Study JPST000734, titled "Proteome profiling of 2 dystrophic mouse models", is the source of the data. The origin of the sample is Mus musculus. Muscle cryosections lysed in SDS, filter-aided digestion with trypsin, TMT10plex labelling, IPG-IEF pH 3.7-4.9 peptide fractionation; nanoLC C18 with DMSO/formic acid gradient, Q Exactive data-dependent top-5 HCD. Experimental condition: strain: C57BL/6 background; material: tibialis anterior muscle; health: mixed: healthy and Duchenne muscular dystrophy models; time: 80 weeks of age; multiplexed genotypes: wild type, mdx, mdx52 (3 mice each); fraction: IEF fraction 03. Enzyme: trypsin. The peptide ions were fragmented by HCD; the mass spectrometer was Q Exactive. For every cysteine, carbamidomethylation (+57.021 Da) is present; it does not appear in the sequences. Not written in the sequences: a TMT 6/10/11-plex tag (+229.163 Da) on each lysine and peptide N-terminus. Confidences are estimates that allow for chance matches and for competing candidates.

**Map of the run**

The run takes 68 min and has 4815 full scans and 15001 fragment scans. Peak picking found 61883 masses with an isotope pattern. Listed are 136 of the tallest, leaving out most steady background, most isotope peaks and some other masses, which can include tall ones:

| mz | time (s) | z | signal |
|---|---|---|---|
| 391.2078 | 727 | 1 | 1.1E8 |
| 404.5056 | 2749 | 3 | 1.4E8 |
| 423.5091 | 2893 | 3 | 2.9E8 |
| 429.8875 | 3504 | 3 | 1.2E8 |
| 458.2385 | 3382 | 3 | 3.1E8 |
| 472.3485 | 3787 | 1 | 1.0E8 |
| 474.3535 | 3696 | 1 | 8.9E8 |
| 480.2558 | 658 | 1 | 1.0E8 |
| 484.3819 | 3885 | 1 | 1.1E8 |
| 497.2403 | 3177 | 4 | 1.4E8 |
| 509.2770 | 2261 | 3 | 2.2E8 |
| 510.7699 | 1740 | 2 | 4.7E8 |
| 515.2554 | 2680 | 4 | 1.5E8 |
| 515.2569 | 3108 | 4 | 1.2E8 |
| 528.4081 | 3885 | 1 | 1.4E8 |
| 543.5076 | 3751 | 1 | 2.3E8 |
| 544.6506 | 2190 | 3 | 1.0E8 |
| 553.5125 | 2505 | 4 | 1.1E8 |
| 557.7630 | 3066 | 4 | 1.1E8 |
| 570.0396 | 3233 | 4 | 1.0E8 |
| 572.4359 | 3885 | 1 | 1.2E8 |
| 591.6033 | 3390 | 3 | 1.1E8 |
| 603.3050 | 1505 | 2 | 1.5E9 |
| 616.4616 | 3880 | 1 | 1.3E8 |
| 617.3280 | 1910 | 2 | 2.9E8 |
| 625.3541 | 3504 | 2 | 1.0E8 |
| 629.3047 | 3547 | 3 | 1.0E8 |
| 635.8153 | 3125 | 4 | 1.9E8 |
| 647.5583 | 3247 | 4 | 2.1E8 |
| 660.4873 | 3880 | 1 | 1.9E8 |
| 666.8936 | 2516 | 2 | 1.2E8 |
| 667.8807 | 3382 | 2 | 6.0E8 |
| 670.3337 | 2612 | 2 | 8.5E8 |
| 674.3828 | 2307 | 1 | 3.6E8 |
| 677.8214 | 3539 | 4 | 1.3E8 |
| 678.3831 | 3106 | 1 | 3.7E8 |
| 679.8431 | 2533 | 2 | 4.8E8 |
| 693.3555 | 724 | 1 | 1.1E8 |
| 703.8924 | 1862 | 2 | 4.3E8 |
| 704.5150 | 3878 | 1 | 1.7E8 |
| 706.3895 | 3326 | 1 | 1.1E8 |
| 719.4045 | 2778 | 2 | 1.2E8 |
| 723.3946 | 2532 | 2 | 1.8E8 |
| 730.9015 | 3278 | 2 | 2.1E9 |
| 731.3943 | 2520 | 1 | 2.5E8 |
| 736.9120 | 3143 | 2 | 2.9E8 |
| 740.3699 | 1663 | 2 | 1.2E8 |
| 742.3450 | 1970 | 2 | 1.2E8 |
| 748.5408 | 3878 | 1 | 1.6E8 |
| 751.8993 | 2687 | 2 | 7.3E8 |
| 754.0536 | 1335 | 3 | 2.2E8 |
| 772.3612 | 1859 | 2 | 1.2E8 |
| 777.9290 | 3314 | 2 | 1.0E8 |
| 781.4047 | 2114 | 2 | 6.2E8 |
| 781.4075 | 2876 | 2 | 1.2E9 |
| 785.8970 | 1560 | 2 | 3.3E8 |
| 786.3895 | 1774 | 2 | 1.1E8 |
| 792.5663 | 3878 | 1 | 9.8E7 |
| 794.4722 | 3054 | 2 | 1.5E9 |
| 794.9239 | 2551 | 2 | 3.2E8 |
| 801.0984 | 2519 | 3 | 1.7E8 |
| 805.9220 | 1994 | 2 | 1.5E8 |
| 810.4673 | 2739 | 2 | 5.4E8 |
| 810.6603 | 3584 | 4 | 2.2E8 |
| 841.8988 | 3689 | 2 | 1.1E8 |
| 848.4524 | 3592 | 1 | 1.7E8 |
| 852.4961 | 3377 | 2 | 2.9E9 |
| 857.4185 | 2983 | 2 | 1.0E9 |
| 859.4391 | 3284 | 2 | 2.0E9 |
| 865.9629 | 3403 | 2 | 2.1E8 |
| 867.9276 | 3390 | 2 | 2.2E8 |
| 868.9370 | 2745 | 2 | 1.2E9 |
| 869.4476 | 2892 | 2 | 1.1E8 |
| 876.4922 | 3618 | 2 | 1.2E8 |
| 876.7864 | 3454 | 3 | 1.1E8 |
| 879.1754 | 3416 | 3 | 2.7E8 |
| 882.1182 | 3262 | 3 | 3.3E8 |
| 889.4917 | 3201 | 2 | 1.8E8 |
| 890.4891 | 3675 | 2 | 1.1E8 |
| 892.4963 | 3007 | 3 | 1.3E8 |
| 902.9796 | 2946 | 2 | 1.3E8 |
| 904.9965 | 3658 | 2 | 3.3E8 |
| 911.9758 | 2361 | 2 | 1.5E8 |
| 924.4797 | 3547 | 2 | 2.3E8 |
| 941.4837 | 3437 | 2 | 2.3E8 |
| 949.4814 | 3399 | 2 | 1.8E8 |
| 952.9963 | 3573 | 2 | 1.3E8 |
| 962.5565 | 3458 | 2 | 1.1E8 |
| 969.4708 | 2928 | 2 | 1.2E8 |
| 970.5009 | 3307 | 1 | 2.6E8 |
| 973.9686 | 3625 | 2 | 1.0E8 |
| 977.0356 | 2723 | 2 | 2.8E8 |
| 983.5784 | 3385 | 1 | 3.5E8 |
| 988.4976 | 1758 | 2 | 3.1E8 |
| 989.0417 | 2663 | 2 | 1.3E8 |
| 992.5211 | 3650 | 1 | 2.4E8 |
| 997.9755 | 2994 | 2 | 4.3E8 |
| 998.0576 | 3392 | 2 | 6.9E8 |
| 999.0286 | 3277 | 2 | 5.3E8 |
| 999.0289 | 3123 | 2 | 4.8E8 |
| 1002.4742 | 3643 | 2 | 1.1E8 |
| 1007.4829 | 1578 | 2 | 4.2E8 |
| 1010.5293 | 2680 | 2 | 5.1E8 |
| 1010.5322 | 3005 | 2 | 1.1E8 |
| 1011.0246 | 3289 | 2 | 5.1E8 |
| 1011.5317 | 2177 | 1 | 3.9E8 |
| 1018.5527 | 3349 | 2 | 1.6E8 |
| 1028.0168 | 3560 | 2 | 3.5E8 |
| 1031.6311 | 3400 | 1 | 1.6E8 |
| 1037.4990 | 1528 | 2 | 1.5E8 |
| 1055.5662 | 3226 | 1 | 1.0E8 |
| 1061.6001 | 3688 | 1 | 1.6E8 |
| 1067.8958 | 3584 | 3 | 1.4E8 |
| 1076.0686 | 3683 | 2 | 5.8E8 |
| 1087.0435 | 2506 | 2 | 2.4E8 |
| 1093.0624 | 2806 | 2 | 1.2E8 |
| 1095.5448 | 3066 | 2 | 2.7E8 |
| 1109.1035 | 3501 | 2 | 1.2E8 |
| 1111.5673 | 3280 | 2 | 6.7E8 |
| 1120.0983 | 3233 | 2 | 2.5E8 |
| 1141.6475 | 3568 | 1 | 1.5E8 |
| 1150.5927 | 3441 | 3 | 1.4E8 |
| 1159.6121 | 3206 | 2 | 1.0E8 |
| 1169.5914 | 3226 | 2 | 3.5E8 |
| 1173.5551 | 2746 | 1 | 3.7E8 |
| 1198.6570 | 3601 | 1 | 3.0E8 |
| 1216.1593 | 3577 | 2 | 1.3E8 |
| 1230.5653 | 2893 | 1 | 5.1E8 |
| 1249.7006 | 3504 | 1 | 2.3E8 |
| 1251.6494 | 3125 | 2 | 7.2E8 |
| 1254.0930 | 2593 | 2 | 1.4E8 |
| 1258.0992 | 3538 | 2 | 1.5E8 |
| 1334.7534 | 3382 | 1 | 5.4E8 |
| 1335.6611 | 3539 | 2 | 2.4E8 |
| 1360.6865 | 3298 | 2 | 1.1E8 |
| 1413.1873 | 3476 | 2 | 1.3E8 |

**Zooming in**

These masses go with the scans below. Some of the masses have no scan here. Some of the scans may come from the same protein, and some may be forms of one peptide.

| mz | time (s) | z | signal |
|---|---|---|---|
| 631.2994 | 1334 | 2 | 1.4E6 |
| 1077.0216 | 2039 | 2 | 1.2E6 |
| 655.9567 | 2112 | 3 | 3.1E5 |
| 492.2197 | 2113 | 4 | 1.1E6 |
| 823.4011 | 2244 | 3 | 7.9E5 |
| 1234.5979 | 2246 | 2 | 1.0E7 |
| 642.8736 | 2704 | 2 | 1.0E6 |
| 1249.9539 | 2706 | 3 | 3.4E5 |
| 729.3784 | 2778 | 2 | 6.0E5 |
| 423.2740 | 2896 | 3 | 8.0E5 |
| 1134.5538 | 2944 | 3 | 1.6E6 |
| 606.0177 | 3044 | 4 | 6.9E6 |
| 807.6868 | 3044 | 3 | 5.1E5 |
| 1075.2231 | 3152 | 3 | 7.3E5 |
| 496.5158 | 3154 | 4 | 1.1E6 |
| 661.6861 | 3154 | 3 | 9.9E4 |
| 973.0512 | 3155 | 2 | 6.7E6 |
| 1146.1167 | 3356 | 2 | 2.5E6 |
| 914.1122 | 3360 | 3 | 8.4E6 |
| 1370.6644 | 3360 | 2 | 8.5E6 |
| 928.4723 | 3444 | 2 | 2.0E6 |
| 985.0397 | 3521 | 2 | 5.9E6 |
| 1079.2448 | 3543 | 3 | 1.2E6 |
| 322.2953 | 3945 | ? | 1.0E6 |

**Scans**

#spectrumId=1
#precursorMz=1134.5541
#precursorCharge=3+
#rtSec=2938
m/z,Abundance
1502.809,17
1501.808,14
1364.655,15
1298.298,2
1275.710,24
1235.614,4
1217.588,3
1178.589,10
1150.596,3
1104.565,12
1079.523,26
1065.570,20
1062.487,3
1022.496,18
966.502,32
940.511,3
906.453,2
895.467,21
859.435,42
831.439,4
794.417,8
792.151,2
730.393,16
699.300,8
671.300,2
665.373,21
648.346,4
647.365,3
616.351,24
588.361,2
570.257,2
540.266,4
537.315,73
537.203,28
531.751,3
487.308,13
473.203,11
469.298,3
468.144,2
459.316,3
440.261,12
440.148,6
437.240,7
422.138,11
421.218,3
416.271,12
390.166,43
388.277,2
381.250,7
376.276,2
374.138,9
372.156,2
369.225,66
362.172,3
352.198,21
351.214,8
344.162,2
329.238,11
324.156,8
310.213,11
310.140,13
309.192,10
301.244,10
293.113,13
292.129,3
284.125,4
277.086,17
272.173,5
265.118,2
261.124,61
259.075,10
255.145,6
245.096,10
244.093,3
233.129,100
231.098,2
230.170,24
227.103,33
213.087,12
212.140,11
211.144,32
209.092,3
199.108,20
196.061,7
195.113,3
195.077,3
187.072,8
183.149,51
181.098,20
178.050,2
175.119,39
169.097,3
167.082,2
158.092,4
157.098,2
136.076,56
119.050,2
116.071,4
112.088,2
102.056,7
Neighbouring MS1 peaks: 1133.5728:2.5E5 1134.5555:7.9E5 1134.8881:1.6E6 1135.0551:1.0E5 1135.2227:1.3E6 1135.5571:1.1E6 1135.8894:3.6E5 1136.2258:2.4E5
Assignments: 175.119 y1; 272.173 y2; 369.225 y3; 440.261 y4; 537.315 y5; 665.373 y6; 794.417 y7; 895.467 y8; 966.502 y9; 1065.570 y10; 1275.710 y12; 1501.808 y14; 329.238 b1; 416.271 b2; 487.308 b3; 616.351 b4; 730.393 b5; 859.435 b6; 1022.496 b7; 1079.523 b8; 1178.589 b9; 1235.614 b10; 1364.655 b11; 158.092 y1-NH3; 255.145 y2-NH3; 351.214 y3-H2O; 352.198 y3-NH3; 648.346 y6-NH3; 469.298 b3-H2O; 1062.487 b8-NH3; 301.244 a1; 388.277 a2; 459.316 a3; 831.439 a6; 1150.596 a9; 157.098 int(GV); 169.097 int(PA); 183.149 int(PI-CO); 187.072 int(GE); 195.113 int(PP); 199.108 int(EP-CO); 209.092 int(EP-H2O); 211.144 int(PI); 213.087 int(TE-H2O); 227.103 int(EP); 231.098 int(TE); 233.129 int(PY-CO); 244.093 int(EN); 245.096 int(M(ox)P); 259.075 int(EM(ox)-H2O); 261.124 int(PY); 265.118 int(EY-CO); 277.086 int(EM(ox)); 284.125 int(GEP); 293.113 int(EY); 310.213 int(PIV); 324.156 int(PEP); 372.156 int(EPY-H2O); 374.138 int(EM(ox)P); 381.250 int(PIVA); 390.166 int(EPY); 422.138 int(YEM(ox)-H2O); 437.240 int(PEPI); 440.148 int(YEM(ox)); 537.203 int(PYEM(ox)); 102.056 immonium E; 112.088 immonium R-NH3; 136.076 immonium Y; 230.170 tag ion; 1502.809 y14 isotope
Proposed peptide: VSAENEYGVGEPYEM(ox)PEPIVATEQPAPPR
Assignment confidence: very high, 99%
Alternative assignments: n/a
Source protein: Titin (Ttn, A2ASS6)

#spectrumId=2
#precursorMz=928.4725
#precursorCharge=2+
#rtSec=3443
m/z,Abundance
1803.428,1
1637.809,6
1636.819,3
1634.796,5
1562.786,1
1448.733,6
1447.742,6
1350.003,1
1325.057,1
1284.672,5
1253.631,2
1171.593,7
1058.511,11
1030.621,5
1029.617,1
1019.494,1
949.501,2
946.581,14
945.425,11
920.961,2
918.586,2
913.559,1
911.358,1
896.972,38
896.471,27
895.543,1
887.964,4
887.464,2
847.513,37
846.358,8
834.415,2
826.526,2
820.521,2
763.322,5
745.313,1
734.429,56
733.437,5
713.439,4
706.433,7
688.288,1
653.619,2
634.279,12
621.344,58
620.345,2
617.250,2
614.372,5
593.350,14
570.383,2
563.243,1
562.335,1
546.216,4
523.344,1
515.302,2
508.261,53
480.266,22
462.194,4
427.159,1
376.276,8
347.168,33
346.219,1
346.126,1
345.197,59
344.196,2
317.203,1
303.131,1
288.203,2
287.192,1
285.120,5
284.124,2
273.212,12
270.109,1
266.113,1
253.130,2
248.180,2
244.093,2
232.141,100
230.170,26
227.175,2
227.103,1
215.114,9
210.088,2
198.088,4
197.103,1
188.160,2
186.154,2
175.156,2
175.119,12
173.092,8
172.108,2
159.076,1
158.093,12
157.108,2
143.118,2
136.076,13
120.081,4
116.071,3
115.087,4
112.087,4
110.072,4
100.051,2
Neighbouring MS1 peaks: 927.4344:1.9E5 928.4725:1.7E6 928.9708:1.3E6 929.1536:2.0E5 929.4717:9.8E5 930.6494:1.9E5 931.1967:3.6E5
Assignments: 175.119 y1; 232.141 y2; 347.168 y3; 462.194 y4; 563.243 y5; 634.279 y6; 763.322 y7; 345.197 b1; 508.261 b2; 621.344 b3; 734.429 b4; 847.513 b5; 946.581 b6; 157.108 y1-H2O; 158.093 y1-NH3; 215.114 y2-NH3; 546.216 y5-NH3; 617.250 y6-NH3; 745.313 y7-H2O; 846.358 y8-CH4SO; 945.425 y9-CH4SO; 1058.511 y10-CH4SO; 1171.593 y11-CH4SO; 1284.672 y12-CH4SO; 1447.742 y13-CH4SO; 1029.617 b7-CH4SO; 317.203 a1; 480.266 a2; 593.350 a3; 706.433 a4; 918.586 a6; 896.471 prec-CH4SO++; 173.092 int(AT); 227.175 int(LL); 112.087 immonium R-NH3; 136.076 immonium Y; 230.170 tag ion; 896.972 prec-CH4SO++ isotope; 1448.733 y13-CH4SO isotope
Proposed peptide: DYLLLVM(ox)EATDDGR
Assignment confidence: very high, 99%
Alternative assignments: n/a
Source protein: Adipocyte plasma membrane-associated protein (Apmap, Q9D7N9)

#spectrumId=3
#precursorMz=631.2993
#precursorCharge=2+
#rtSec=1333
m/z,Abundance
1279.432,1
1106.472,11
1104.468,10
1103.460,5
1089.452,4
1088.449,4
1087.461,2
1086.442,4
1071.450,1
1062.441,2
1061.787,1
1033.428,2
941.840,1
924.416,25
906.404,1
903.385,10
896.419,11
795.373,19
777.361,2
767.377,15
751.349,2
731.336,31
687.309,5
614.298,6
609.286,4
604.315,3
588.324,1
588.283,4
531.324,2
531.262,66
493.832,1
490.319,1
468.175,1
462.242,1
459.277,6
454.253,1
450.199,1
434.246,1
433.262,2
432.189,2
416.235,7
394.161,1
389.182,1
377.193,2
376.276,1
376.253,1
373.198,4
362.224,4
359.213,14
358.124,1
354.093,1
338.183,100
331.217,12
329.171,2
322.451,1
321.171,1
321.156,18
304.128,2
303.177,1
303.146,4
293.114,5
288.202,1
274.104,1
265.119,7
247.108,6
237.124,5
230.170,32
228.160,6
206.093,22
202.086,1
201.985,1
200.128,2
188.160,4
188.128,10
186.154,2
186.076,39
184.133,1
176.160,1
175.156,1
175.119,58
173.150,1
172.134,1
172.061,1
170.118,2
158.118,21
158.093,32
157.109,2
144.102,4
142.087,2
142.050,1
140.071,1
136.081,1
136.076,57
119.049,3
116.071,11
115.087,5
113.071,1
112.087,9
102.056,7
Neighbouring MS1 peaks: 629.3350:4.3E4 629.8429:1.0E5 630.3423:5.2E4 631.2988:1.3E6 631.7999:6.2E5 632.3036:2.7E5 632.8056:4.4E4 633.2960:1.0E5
Assignments: 175.119 y1; 338.183 y2; 731.336 y5; 903.385 y7; 359.213 b1; 416.235 b2; 531.262 b3; 795.373 b5; 924.416 b6; 157.109 y1-H2O; 158.093 y1-NH3; 321.156 y2-NH3; 450.199 y3-NH3; 614.298 b4-H2O; 777.361 b5-H2O; 906.404 b6-H2O; 331.217 a1; 767.377 a5; 896.419 a6; 237.124 int(TY-CO); 247.108 int(TY-H2O); 265.119 int(TY); 274.104 int(GDT); 293.114 int(YE); 394.161 int(TYE); 102.056 immonium E; 112.087 immonium R-NH3; 136.076 immonium Y; 230.170 tag ion
Proposed peptide: EGDTYEYR
Assignment confidence: very high, 98%
Alternative assignments: n/a
Source protein: Titin (Ttn, A2ASS6)

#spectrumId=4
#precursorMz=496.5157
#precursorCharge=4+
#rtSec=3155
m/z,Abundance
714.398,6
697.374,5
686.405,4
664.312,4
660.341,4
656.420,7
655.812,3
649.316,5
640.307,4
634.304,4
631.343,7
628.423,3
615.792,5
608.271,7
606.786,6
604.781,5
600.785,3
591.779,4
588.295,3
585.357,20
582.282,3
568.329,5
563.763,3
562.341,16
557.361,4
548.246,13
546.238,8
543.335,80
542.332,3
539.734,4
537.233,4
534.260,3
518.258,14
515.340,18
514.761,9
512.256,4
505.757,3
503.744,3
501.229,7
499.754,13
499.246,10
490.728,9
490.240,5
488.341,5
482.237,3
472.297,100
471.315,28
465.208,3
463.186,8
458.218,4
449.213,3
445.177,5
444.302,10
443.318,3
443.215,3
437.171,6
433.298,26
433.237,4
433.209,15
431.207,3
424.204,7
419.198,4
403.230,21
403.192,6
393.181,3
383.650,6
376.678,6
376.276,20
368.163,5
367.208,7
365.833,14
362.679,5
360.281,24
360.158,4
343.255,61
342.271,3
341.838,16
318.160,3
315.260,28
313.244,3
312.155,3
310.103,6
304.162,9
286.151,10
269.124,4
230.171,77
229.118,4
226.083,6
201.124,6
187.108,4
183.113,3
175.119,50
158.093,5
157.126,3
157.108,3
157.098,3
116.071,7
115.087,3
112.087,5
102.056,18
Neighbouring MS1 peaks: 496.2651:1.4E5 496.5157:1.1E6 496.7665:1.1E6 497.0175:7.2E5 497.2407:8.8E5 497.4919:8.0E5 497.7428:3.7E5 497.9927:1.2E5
Assignments: 376.276 y1; 433.298 y2; 562.341 y3; 458.218 y6++; 514.761 y7++; 615.792 y9++; 664.312 y10++; 343.255 b1; 472.297 b2; 543.335 b3; 656.420 b4; 449.213 y6-H2O++; 505.757 y7-H2O++; 563.763 y8-NH3++; 606.786 y9-H2O++; 315.260 a1; 444.302 a2; 515.340 a3; 628.423 a4; 102.056 immonium E; 230.171 tag ion
Proposed peptide: IEALPSDISIDEGK plus a calcium ion in place of two protons (+37.947 Da), site not determined
Assignment confidence: high, 90%
Alternative assignments: n/a
Source protein: Titin (Ttn, A2ASS6)

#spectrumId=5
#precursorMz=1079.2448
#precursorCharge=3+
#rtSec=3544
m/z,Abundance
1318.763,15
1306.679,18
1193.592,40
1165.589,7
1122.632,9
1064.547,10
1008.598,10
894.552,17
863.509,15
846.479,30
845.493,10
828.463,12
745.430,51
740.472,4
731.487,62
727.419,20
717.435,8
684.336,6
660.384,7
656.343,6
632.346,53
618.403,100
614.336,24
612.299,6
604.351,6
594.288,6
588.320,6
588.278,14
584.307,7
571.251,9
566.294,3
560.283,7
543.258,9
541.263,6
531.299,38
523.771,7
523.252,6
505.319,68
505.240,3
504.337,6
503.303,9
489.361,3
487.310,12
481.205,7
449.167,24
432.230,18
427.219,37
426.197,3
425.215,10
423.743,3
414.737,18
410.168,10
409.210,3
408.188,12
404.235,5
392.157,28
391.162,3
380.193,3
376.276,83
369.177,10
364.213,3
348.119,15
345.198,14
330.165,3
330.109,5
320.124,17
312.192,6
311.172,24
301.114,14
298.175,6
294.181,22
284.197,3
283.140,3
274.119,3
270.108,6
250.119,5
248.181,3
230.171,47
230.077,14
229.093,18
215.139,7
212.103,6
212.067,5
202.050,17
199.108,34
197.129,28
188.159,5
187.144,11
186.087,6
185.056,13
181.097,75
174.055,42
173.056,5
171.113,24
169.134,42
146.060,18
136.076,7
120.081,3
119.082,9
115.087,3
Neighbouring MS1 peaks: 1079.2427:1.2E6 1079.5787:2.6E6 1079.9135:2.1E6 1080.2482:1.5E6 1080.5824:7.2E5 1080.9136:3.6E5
Assignments: 376.276 y1; 505.319 y2; 618.403 y3; 731.487 y4; 894.552 y5; 1008.598 y6; 1122.632 y7; 1318.763 y9; 345.198 b1; 432.230 b2; 531.299 b3; 632.346 b4; 745.430 b5; 846.479 b6; 1064.547 b7; 1193.592 b8; 1306.679 b9; 487.310 y2-H2O; 614.336 b4-H2O; 727.419 b5-H2O; 828.463 b6-H2O; 404.235 a2; 503.303 a3; 604.351 a4; 717.435 a5; 1165.589 a8; 169.134 int(PV-CO); 171.113 int(PT-CO); 173.056 int(DG); 181.097 int(PT-H2O); 186.087 int(GGA); 187.144 int(TI-CO); 197.129 int(PV); 199.108 int(PT); 215.139 int(TI); 229.093 int(NN); 230.077 int(DGG); 283.140 int(GGAP); 294.181 int(IPT-H2O); 301.114 int(DGGA); 311.172 int(PVN); 312.192 int(IPT); 320.124 int(TW(diox)); 330.109 int(W(diox)E-H2O); 330.165 int(TID); 348.119 int(W(diox)E); 392.157 int(NNY); 425.215 int(PVNN); 427.219 int(PTID); 449.167 int(TW(diox)E); 505.240 int(NNYI); 541.263 int(PTIDGG); 588.278 int(PVNNY); 136.076 immonium Y; 230.171 tag ion
Proposed peptide: DSVTITW(diox)EIPTIDGGAPVNNYIIEK
Assignment confidence: high, 90%
Alternative assignments: n/a
Source protein: Titin (Ttn, A2ASS6)

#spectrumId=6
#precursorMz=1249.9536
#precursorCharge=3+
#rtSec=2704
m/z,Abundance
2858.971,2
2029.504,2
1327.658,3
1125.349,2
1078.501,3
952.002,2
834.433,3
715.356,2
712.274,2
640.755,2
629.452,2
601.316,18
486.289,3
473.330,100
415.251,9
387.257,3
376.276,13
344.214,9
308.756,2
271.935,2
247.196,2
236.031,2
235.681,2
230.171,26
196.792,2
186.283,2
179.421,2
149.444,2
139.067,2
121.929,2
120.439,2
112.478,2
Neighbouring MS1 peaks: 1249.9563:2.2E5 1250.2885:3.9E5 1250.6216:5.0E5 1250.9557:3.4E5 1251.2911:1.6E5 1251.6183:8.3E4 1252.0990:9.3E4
Assignments: 376.276 y1; 473.330 y2; 344.214 b1; 415.251 b2; 486.289 b3; 601.316 b4; 715.356 b5; 1078.501 b8; 387.257 a2; 230.171 tag ion
Proposed peptide: NAADNFSEPSESSGAITARDEIDAPNASLDPK
Assignment confidence: high, 90%
Alternative assignments: n/a
Source protein: Titin (Ttn, A2ASS6)

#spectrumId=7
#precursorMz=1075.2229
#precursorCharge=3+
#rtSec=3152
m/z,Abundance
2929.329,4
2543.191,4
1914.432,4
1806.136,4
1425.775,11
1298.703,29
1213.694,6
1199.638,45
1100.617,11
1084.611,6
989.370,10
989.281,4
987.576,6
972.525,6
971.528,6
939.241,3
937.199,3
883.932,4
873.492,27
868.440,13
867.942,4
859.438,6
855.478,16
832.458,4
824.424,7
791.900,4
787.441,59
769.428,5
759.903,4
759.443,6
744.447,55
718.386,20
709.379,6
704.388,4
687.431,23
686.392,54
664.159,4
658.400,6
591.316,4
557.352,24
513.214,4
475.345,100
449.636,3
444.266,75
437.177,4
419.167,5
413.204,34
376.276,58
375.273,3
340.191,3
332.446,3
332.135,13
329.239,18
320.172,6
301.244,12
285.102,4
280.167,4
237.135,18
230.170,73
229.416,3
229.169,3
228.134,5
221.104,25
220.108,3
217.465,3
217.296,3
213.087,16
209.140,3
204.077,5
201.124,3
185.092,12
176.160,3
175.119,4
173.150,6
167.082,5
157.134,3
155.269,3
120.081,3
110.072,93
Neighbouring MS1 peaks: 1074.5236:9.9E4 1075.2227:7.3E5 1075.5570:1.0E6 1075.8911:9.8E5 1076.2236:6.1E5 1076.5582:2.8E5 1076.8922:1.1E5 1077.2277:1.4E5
Assignments: 376.276 y1; 475.345 y2; 687.431 y4; 744.447 y5; 873.492 y6; 1100.617 y8; 1213.694 y9; 1425.775 y11; 329.239 b1; 444.266 b2; 557.352 b3; 686.392 b4; 787.441 b5; 971.528 b7; 1084.611 b8; 1199.638 b9; 1298.703 b10; 718.386 b11++; 791.900 b12++; 855.478 y6-H2O; 704.388 y11-H2O++; 769.428 b5-H2O; 709.379 b11-H2O++; 301.244 a1; 658.400 a4; 759.443 a5; 167.082 int(PS-H2O); 185.092 int(PS); 201.124 int(SL); 209.140 int(VH-CO); 213.087 int(PD); 228.134 int(IN); 237.135 int(VH); 285.102 int(HM(ox)); 413.204 int(PSLD); 513.214 int(VHM(ox)E); 110.072 immonium H; 230.170 tag ion; 972.525 b7 isotope
Proposed peptide: VDLETPSLDVHM(ox)ESPDINIEGPDVK
Assignment confidence: very high, 99%
Alternative assignments: n/a
Source protein: AHNAK nucleoprotein (Ahnak, E9Q616)

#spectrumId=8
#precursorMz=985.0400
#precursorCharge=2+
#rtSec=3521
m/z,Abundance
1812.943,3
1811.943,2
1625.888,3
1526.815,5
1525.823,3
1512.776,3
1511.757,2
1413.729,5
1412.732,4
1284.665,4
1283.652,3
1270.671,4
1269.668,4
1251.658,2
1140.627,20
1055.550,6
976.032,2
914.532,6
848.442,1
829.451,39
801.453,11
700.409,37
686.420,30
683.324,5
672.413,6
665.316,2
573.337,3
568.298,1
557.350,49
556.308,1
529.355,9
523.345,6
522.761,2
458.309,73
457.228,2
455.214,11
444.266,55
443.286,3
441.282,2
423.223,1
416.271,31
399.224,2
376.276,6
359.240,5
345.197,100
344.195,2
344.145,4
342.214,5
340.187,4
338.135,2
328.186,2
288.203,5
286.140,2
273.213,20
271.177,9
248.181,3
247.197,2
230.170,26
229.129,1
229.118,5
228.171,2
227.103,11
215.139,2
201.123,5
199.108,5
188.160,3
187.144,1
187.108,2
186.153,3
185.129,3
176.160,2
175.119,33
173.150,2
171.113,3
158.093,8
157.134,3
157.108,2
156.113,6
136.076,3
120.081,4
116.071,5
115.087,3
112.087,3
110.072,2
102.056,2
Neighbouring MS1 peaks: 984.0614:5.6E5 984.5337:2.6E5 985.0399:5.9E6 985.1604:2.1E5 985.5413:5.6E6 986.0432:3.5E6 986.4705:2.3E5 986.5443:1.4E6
Assignments: 175.119 y1; 288.203 y2; 359.240 y3; 458.309 y4; 573.337 y5; 686.420 y6; 801.453 y7; 914.532 y8; 1140.627 y10; 1269.668 y11; 1412.732 y12; 1525.823 y13; 345.197 b1; 444.266 b2; 557.350 b3; 700.409 b4; 829.451 b5; 1055.550 b7; 1283.652 b9; 1511.757 b11; 157.108 y1-H2O; 158.093 y1-NH3; 271.177 y2-NH3; 342.214 y3-NH3; 441.282 y4-NH3; 556.308 y5-NH3; 1251.658 y11-H2O; 416.271 a2; 529.355 a3; 672.413 a4; 976.032 prec-H2O++; 157.134 int(AL-CO); 171.113 int(VA); 185.129 int(AL); 199.108 int(EP-CO); 201.123 int(ID-CO); 227.103 int(EP); 229.118 int(ID); 286.140 int(DVA); 328.186 int(LDV); 340.187 int(PEI); 344.145 int(DLD); 399.224 int(LDVA); 455.214 int(PEID); 457.228 int(IDLD); 568.298 int(PEIDL); 683.324 int(PEIDLD); 102.056 immonium E; 112.087 immonium R-NH3; 230.170 tag ion; 1270.671 y11 isotope; 1284.665 b9 isotope; 1413.729 y12 isotope; 1526.815 y13 isotope
Proposed peptide: DVLE(me)EPEIDLDVALR
Assignment confidence: high, 90%
Alternative assignments: n/a
Source protein: Titin (Ttn, A2ASS6)

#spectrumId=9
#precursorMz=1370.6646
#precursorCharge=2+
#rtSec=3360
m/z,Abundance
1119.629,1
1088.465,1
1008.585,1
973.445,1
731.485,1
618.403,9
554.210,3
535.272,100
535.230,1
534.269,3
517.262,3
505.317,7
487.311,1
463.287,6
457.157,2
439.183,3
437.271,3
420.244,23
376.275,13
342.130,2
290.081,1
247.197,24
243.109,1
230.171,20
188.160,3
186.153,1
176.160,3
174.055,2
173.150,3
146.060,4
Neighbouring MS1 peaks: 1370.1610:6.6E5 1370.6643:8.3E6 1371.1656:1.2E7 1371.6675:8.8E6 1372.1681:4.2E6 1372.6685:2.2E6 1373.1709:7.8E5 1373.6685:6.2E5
Assignments: 376.275 y1; 505.317 y2; 618.403 y3; 731.485 y4; 1008.585 y6; 420.244 b1; 535.272 b2; 973.445 b6; 1088.465 b7; 487.311 y2-H2O; 1119.629 y7-NH3; 517.262 b2-H2O; 243.109 int(QN); 290.081 int(CE); 342.130 int(PED); 439.183 int(DPPE); 457.157 int(PEDD); 554.210 int(PPEDD); 230.171 tag ion
Proposed peptide: W(kyn)DPPEDDGGCEIQNYILEK
Assignment confidence: high, 90%
Alternative assignments: n/a
Source protein: Titin (Ttn, A2ASS6)

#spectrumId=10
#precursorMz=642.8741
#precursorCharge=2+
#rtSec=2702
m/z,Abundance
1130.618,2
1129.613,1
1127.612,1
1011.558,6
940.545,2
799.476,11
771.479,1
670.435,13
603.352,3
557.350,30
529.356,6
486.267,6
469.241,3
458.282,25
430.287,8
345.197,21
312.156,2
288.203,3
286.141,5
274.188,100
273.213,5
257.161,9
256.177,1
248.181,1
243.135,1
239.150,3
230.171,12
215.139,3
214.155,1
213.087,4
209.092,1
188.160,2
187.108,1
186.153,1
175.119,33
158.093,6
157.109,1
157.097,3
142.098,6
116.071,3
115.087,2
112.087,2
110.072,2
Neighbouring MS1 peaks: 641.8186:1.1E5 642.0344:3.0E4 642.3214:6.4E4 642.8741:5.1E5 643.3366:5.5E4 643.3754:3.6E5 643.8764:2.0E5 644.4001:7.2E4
Assignments: 175.119 y1; 274.188 y2; 486.267 y4; 940.545 y8; 345.197 b1; 458.282 b2; 557.350 b3; 670.435 b4; 799.476 b5; 1011.558 b7; 157.109 y1-H2O; 158.093 y1-NH3; 256.177 y2-H2O; 257.161 y2-NH3; 469.241 y4-NH3; 430.287 a2; 529.356 a3; 771.479 a5; 213.087 int(PD); 215.139 int(IE-CO); 243.135 int(IE); 312.156 int(PDV); 112.087 immonium R-NH3; 230.171 tag ion
Proposed peptide: DLVIEPDVR
Assignment confidence: very high, 99%
Alternative assignments: n/a
Source protein: Titin (Ttn, A2ASS6)

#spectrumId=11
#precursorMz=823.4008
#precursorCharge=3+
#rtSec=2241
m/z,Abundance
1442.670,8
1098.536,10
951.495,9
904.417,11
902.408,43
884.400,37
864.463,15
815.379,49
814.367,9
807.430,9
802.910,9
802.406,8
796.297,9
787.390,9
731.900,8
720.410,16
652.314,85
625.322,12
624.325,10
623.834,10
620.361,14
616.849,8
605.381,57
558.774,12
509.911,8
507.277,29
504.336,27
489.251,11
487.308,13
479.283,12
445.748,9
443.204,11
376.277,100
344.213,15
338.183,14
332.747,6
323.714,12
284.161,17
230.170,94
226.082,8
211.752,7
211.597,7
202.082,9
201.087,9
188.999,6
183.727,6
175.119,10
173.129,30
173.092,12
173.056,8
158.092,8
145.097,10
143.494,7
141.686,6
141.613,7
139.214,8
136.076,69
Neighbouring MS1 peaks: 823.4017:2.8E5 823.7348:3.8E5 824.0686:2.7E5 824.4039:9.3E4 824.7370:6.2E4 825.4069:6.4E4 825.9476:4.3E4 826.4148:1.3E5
Assignments: 376.277 y1; 504.336 y2; 605.381 y3; 720.410 y4; 864.463 y6; 951.495 y7; 489.251 b3; 652.314 b4; 815.379 b5; 902.408 b6; 487.308 y2-NH3; 884.400 b6-H2O; 1098.536 b8-H2O; 145.097 int(TA-CO); 173.092 int(TA); 201.087 int(AE); 202.082 int(NS); 136.076 immonium Y; 230.170 tag ion
Proposed peptide: DSGYYSLTAENSSGSDTQK
Assignment confidence: very high, 99%
Alternative assignments: n/a
Source protein: Titin (Ttn, A2ASS6)

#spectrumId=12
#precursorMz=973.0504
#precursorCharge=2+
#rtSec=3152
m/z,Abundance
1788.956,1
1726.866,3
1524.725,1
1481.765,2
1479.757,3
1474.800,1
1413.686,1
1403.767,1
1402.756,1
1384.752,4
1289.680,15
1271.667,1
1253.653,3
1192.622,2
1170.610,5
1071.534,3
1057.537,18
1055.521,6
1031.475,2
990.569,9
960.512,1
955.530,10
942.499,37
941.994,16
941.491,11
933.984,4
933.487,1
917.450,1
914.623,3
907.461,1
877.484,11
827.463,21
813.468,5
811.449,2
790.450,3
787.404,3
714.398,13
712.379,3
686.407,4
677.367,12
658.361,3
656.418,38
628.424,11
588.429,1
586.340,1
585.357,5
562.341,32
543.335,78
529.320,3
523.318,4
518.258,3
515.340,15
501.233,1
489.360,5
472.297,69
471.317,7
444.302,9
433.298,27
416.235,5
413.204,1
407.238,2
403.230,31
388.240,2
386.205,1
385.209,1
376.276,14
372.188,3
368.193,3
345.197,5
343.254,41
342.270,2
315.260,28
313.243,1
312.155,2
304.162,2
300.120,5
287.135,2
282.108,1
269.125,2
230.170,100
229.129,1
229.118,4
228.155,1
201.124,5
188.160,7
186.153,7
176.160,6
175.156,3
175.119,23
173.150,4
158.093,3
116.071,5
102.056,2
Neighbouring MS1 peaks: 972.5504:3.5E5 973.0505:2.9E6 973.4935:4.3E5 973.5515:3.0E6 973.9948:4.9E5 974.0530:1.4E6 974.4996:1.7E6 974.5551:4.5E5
Against scan 4, the neutral mass is about 37.95 Da lighter. Recurring here: scan 4's b1, b2, b3, b4, y1, y2 and y3.
Assignments: 376.276 y1; 433.298 y2; 562.341 y3; 677.367 y4; 790.450 y5; 877.484 y6; 990.569 y7; 1192.622 y9; 1289.680 y10; 1402.756 y11; 343.254 b1; 472.297 b2; 543.335 b3; 656.418 b4; 955.530 b7; 1271.667 y10-H2O; 1384.752 y11-H2O; 315.260 a1; 444.302 a2; 515.340 a3; 628.424 a4; 201.124 int(IS); 229.118 int(DI); 282.108 int(PSD-H2O); 300.120 int(PSD); 413.204 int(LPSD); 102.056 immonium E; 230.170 tag ion; 1403.767 y11 isotope
Proposed peptide: IEALPSDISIDEGK
Assignment confidence: very high, 99%
Alternative assignments: n/a
Source protein: Titin (Ttn, A2ASS6)

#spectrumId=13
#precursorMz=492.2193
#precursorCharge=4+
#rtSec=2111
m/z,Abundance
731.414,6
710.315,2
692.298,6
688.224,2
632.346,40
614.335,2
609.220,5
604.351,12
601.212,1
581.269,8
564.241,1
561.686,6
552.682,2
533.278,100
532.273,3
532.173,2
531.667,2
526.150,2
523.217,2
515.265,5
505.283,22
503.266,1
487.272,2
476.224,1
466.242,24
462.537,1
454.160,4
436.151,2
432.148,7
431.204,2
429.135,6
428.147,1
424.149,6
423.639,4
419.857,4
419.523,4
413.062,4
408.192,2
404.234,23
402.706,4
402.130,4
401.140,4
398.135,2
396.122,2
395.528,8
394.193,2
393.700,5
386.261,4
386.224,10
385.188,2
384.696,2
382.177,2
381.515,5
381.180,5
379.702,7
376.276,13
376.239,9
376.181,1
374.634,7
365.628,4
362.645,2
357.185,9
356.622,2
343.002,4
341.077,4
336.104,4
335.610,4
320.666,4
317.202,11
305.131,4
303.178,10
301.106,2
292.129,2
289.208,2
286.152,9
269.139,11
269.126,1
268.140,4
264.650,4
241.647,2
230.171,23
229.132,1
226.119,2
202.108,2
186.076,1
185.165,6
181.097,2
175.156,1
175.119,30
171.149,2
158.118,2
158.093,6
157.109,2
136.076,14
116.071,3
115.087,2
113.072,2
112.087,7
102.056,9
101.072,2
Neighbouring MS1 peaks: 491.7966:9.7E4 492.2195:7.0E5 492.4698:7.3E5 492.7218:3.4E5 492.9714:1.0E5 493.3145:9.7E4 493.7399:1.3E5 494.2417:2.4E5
Assignments: 175.119 y1; 303.178 y2; 466.242 y3; 581.269 y4; 374.634 y5++; 432.148 y6++; 561.686 y9++; 317.202 b1; 404.234 b2; 533.278 b3; 632.346 b4; 731.414 b5; 157.109 y1-H2O; 158.093 y1-NH3; 286.152 y2-NH3; 564.241 y4-NH3; 365.628 y5-H2O++; 552.682 y9-H2O++; 609.220 y10-H2O++; 386.224 b2-H2O; 515.265 b3-H2O; 614.335 b4-H2O; 289.208 a1; 376.239 a2; 505.283 a3; 604.351 a4; 292.129 int(YQ); 101.072 immonium Q; 102.056 immonium E; 112.087 immonium R-NH3; 136.076 immonium Y; 230.171 tag ion
Proposed peptide: SSEVVLSGDDEDYQR plus a calcium ion in place of two protons (+37.947 Da), site not determined
Assignment confidence: high, 90%
Alternative assignments: n/a
Source protein: AHNAK nucleoprotein (Ahnak, E9Q616)

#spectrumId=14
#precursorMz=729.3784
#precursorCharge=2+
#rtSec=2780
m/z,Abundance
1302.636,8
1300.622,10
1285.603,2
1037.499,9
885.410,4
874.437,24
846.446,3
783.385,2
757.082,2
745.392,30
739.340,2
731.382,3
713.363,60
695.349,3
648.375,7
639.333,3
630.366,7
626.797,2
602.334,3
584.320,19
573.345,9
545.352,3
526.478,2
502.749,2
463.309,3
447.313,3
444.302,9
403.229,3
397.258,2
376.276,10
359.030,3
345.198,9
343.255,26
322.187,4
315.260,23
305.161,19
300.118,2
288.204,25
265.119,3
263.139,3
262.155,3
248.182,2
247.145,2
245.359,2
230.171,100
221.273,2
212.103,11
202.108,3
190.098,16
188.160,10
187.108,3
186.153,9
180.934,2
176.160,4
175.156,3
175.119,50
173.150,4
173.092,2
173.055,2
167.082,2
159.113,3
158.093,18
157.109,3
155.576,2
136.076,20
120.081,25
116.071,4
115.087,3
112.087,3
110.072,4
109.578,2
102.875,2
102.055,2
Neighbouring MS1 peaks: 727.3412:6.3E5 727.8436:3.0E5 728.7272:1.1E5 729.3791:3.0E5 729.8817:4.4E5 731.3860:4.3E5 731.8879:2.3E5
Assignments: 175.119 y1; 322.187 y2; 584.320 y4; 713.363 y5; 885.410 y7; 343.255 b1; 444.302 b2; 573.345 b3; 630.366 b4; 745.392 b5; 874.437 b6; 1037.499 b7; 157.109 y1-H2O; 158.093 y1-NH3; 305.161 y2-NH3; 695.349 y5-H2O; 315.260 a1; 545.352 a3; 846.446 a6; 173.055 int(GN(deam)); 247.145 int(VF); 263.139 int(YV); 102.055 immonium E; 112.087 immonium R-NH3; 120.081 immonium F; 136.076 immonium Y; 230.171 tag ion
Proposed peptide: LTEGN(deam)EYVFR
Assignment confidence: very high, 99%
Alternative assignments: n/a
Source protein: Titin (Ttn, A2ASS6)

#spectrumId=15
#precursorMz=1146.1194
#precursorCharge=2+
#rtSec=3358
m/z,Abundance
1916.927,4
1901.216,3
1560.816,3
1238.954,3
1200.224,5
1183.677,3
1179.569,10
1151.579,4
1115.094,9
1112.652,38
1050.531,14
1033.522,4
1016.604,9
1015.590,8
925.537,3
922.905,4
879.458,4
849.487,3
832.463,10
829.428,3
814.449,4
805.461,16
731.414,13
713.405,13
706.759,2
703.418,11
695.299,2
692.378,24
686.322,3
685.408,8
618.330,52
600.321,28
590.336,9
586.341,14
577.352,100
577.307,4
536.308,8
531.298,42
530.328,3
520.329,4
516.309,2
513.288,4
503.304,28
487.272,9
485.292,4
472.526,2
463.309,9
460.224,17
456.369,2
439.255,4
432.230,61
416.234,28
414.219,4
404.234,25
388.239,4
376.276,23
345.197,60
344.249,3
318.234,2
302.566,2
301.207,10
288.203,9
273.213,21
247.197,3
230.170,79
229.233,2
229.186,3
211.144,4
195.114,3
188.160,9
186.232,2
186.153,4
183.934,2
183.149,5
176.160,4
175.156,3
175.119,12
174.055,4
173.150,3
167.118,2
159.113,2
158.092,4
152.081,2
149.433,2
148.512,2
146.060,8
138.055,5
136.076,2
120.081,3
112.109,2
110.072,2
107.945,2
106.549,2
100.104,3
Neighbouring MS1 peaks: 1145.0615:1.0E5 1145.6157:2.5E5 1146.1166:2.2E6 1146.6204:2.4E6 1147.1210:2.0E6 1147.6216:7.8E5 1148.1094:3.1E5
Assignments: 376.276 y1; 463.309 y2; 520.329 y3; 577.352 y4; 692.378 y5; 805.461 y6; 1015.590 y8; 1112.652 y9; 1560.816 y12; 345.197 b1; 432.230 b2; 531.298 b3; 618.330 b4; 731.414 b5; 832.463 b6; 1050.531 b7; 1179.569 b8; 414.219 b2-H2O; 513.288 b3-H2O; 600.321 b4-H2O; 713.405 b5-H2O; 814.449 b6-H2O; 404.234 a2; 503.304 a3; 590.336 a4; 703.418 a5; 1151.579 a8; 167.118 int(PP-CO); 183.149 int(PL-CO); 195.114 int(PP); 211.144 int(PL); 439.255 int(PLLD); 536.308 int(PPLLD); 230.170 tag ion
Proposed peptide: DSVSITW(diox)EPPLLDGGSK
Assignment confidence: high, 90%
Alternative assignments: n/a
Source protein: Titin (Ttn, A2ASS6)

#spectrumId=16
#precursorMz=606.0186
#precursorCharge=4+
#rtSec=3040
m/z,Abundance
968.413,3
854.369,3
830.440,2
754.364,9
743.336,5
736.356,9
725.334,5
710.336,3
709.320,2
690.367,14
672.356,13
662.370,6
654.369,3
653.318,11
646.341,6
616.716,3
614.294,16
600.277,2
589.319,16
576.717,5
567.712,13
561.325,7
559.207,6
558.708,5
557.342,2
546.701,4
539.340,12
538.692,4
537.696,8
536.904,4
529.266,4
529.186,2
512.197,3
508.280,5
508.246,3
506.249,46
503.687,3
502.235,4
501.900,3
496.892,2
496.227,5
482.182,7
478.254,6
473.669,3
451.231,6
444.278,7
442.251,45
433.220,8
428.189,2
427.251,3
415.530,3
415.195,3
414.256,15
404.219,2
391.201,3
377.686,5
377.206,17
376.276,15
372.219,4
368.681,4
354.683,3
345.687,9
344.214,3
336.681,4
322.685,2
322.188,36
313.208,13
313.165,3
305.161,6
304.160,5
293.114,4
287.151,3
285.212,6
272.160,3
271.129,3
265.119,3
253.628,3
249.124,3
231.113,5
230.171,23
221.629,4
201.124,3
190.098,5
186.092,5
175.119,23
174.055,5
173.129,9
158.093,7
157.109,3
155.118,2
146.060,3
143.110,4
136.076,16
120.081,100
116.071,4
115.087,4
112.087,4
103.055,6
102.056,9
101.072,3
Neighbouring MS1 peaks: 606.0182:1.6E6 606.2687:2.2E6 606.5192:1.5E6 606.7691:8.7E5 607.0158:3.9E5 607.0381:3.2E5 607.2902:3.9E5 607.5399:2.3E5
Assignments: 175.119 y1; 322.188 y2; 451.231 y3; 614.294 y4; 743.336 y5; 576.717 y8++; 377.206 b1; 506.249 b2; 653.318 b3; 754.364 b4; 157.109 y1-H2O; 158.093 y1-NH3; 305.161 y2-NH3; 433.220 y3-H2O; 854.369 y6-NH3; 968.413 y7-NH3; 567.712 y8-H2O++; 442.251 b2-CH4SO; 589.319 b3-CH4SO; 690.367 b4-CH4SO; 736.356 b4-H2O; 478.254 a2; 173.129 int(TV-CO); 201.124 int(TV); 231.113 int(FT-H2O); 249.124 int(FT); 265.119 int(EY-CO); 293.114 int(EY); 101.072 immonium Q; 102.056 immonium E; 112.087 immonium R-NH3; 120.081 immonium F; 136.076 immonium Y; 230.171 tag ion
Proposed peptide: M(ox)EFTVTSLDENQEYEFR with a potassium ion in place of a proton (+37.956 Da) (unlocalised)
Assignment confidence: high, 90%
Alternative assignments: n/a
Source protein: Titin (Ttn, A2ASS6)

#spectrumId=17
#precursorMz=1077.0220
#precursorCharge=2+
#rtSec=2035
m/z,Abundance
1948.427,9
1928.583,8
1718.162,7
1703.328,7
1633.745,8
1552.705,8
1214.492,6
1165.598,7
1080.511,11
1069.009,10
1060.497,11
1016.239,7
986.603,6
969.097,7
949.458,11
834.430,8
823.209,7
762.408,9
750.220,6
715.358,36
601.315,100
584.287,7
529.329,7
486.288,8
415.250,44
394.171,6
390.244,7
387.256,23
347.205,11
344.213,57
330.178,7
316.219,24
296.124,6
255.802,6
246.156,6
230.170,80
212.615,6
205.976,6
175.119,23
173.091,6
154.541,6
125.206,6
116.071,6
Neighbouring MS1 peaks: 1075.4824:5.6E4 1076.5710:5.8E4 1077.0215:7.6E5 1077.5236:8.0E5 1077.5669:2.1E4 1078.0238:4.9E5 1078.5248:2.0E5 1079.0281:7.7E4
Against scan 6, this peptide measures about 1594.81 Da lighter. Recurring here: scan 6's b1, b2, b3, b4 and b5.
Assignments: 175.119 y1; 246.156 y2; 347.205 y3; 762.408 y8; 344.213 b1; 415.250 b2; 486.288 b3; 601.315 b4; 715.358 b5; 949.458 b7; 330.178 y3-NH3; 584.287 b4-NH3; 1060.497 b8-H2O; 316.219 a1; 387.256 a2; 173.091 int(TA); 230.170 tag ion
Proposed peptide: NAADNFSEPSESSGAITAR
Assignment confidence: very high, 99%
Alternative assignments: n/a
Source protein: Titin (Ttn, A2ASS6)

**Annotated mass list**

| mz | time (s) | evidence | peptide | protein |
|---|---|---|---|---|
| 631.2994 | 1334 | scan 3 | EGDTYEYR | Ttn |
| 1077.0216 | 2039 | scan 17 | NAADNFSEPSESSGAITAR | Ttn |
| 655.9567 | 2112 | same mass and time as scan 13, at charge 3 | SSEVVLSGDDEDYQR with a calcium ion in place of two protons (+37.947 Da) (unlocalised) | Ahnak |
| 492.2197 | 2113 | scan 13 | SSEVVLSGDDEDYQR, carrying a calcium ion in place of two protons (+37.947 Da) at an undetermined site | Ahnak |
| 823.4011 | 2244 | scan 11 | DSGYYSLTAENSSGSDTQK | Ttn |
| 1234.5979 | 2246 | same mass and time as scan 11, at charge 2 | DSGYYSLTAENSSGSDTQK | Ttn |
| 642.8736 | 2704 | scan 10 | DLVIEPDVR | Ttn |
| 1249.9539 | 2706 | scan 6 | NAADNFSEPSESSGAITARDEIDAPNASLDPK | Ttn |
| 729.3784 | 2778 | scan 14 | LTEGN(deam)EYVFR | Ttn |
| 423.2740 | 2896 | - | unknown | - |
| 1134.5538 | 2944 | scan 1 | VSAENEYGVGEPYEM(ox)PEPIVATEQPAPPR | Ttn |
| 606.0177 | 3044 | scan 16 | M(ox)EFTVTSLDENQEYEFR with a potassium ion in place of a proton (+37.956 Da) (unlocalised) | Ttn |
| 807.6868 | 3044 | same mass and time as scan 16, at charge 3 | M(ox)EFTVTSLDENQEYEFR with a potassium ion in place of a proton (+37.956 Da); the site is not settled | Ttn |
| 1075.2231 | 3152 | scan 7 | VDLETPSLDVHM(ox)ESPDINIEGPDVK | Ahnak |
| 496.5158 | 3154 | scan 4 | IEALPSDISIDEGK + a calcium ion in place of two protons (+37.947 Da) (site open) | Ttn |
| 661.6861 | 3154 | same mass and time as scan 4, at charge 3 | IEALPSDISIDEGK with a calcium ion in place of two protons (+37.947 Da); the site is not settled | Ttn |
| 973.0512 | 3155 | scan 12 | IEALPSDISIDEGK | Ttn |
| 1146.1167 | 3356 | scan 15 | DSVSITW(diox)EPPLLDGGSK | Ttn |
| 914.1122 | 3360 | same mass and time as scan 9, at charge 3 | W(kyn)DPPEDDGGCEIQNYILEK | Ttn |
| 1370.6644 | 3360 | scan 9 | W(kyn)DPPEDDGGCEIQNYILEK | Ttn |
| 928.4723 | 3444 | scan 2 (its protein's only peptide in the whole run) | DYLLLVM(ox)EATDDGR | Apmap (rests on one peptide) |
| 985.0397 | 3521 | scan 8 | DVLE(me)EPEIDLDVALR | Ttn |
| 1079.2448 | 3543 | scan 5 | DSVTITW(diox)EIPTIDGGAPVNNYIIEK | Ttn |
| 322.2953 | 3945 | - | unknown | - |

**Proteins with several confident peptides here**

- Scans 1, 3, 4, 5, 6, 8, 9, 10, 11, 12, 14, 15, 16 and 17: 13 peptides of Titin (Ttn, A2ASS6). These scans cover residues 18572-18579, 20106-20124, 20349-20365, 20754-20772, 24837-24853, 25014-25022, 26470-26501, 29053-29067, 30311-30339, 31341-31365, 31685-31694 and 35120-35133 of its 35213 residues.
- Scans 7 and 13: 2 peptides of AHNAK nucleoprotein (Ahnak, E9Q616). These scans cover residues 110-124 and 4727-4751 of its 5656 residues.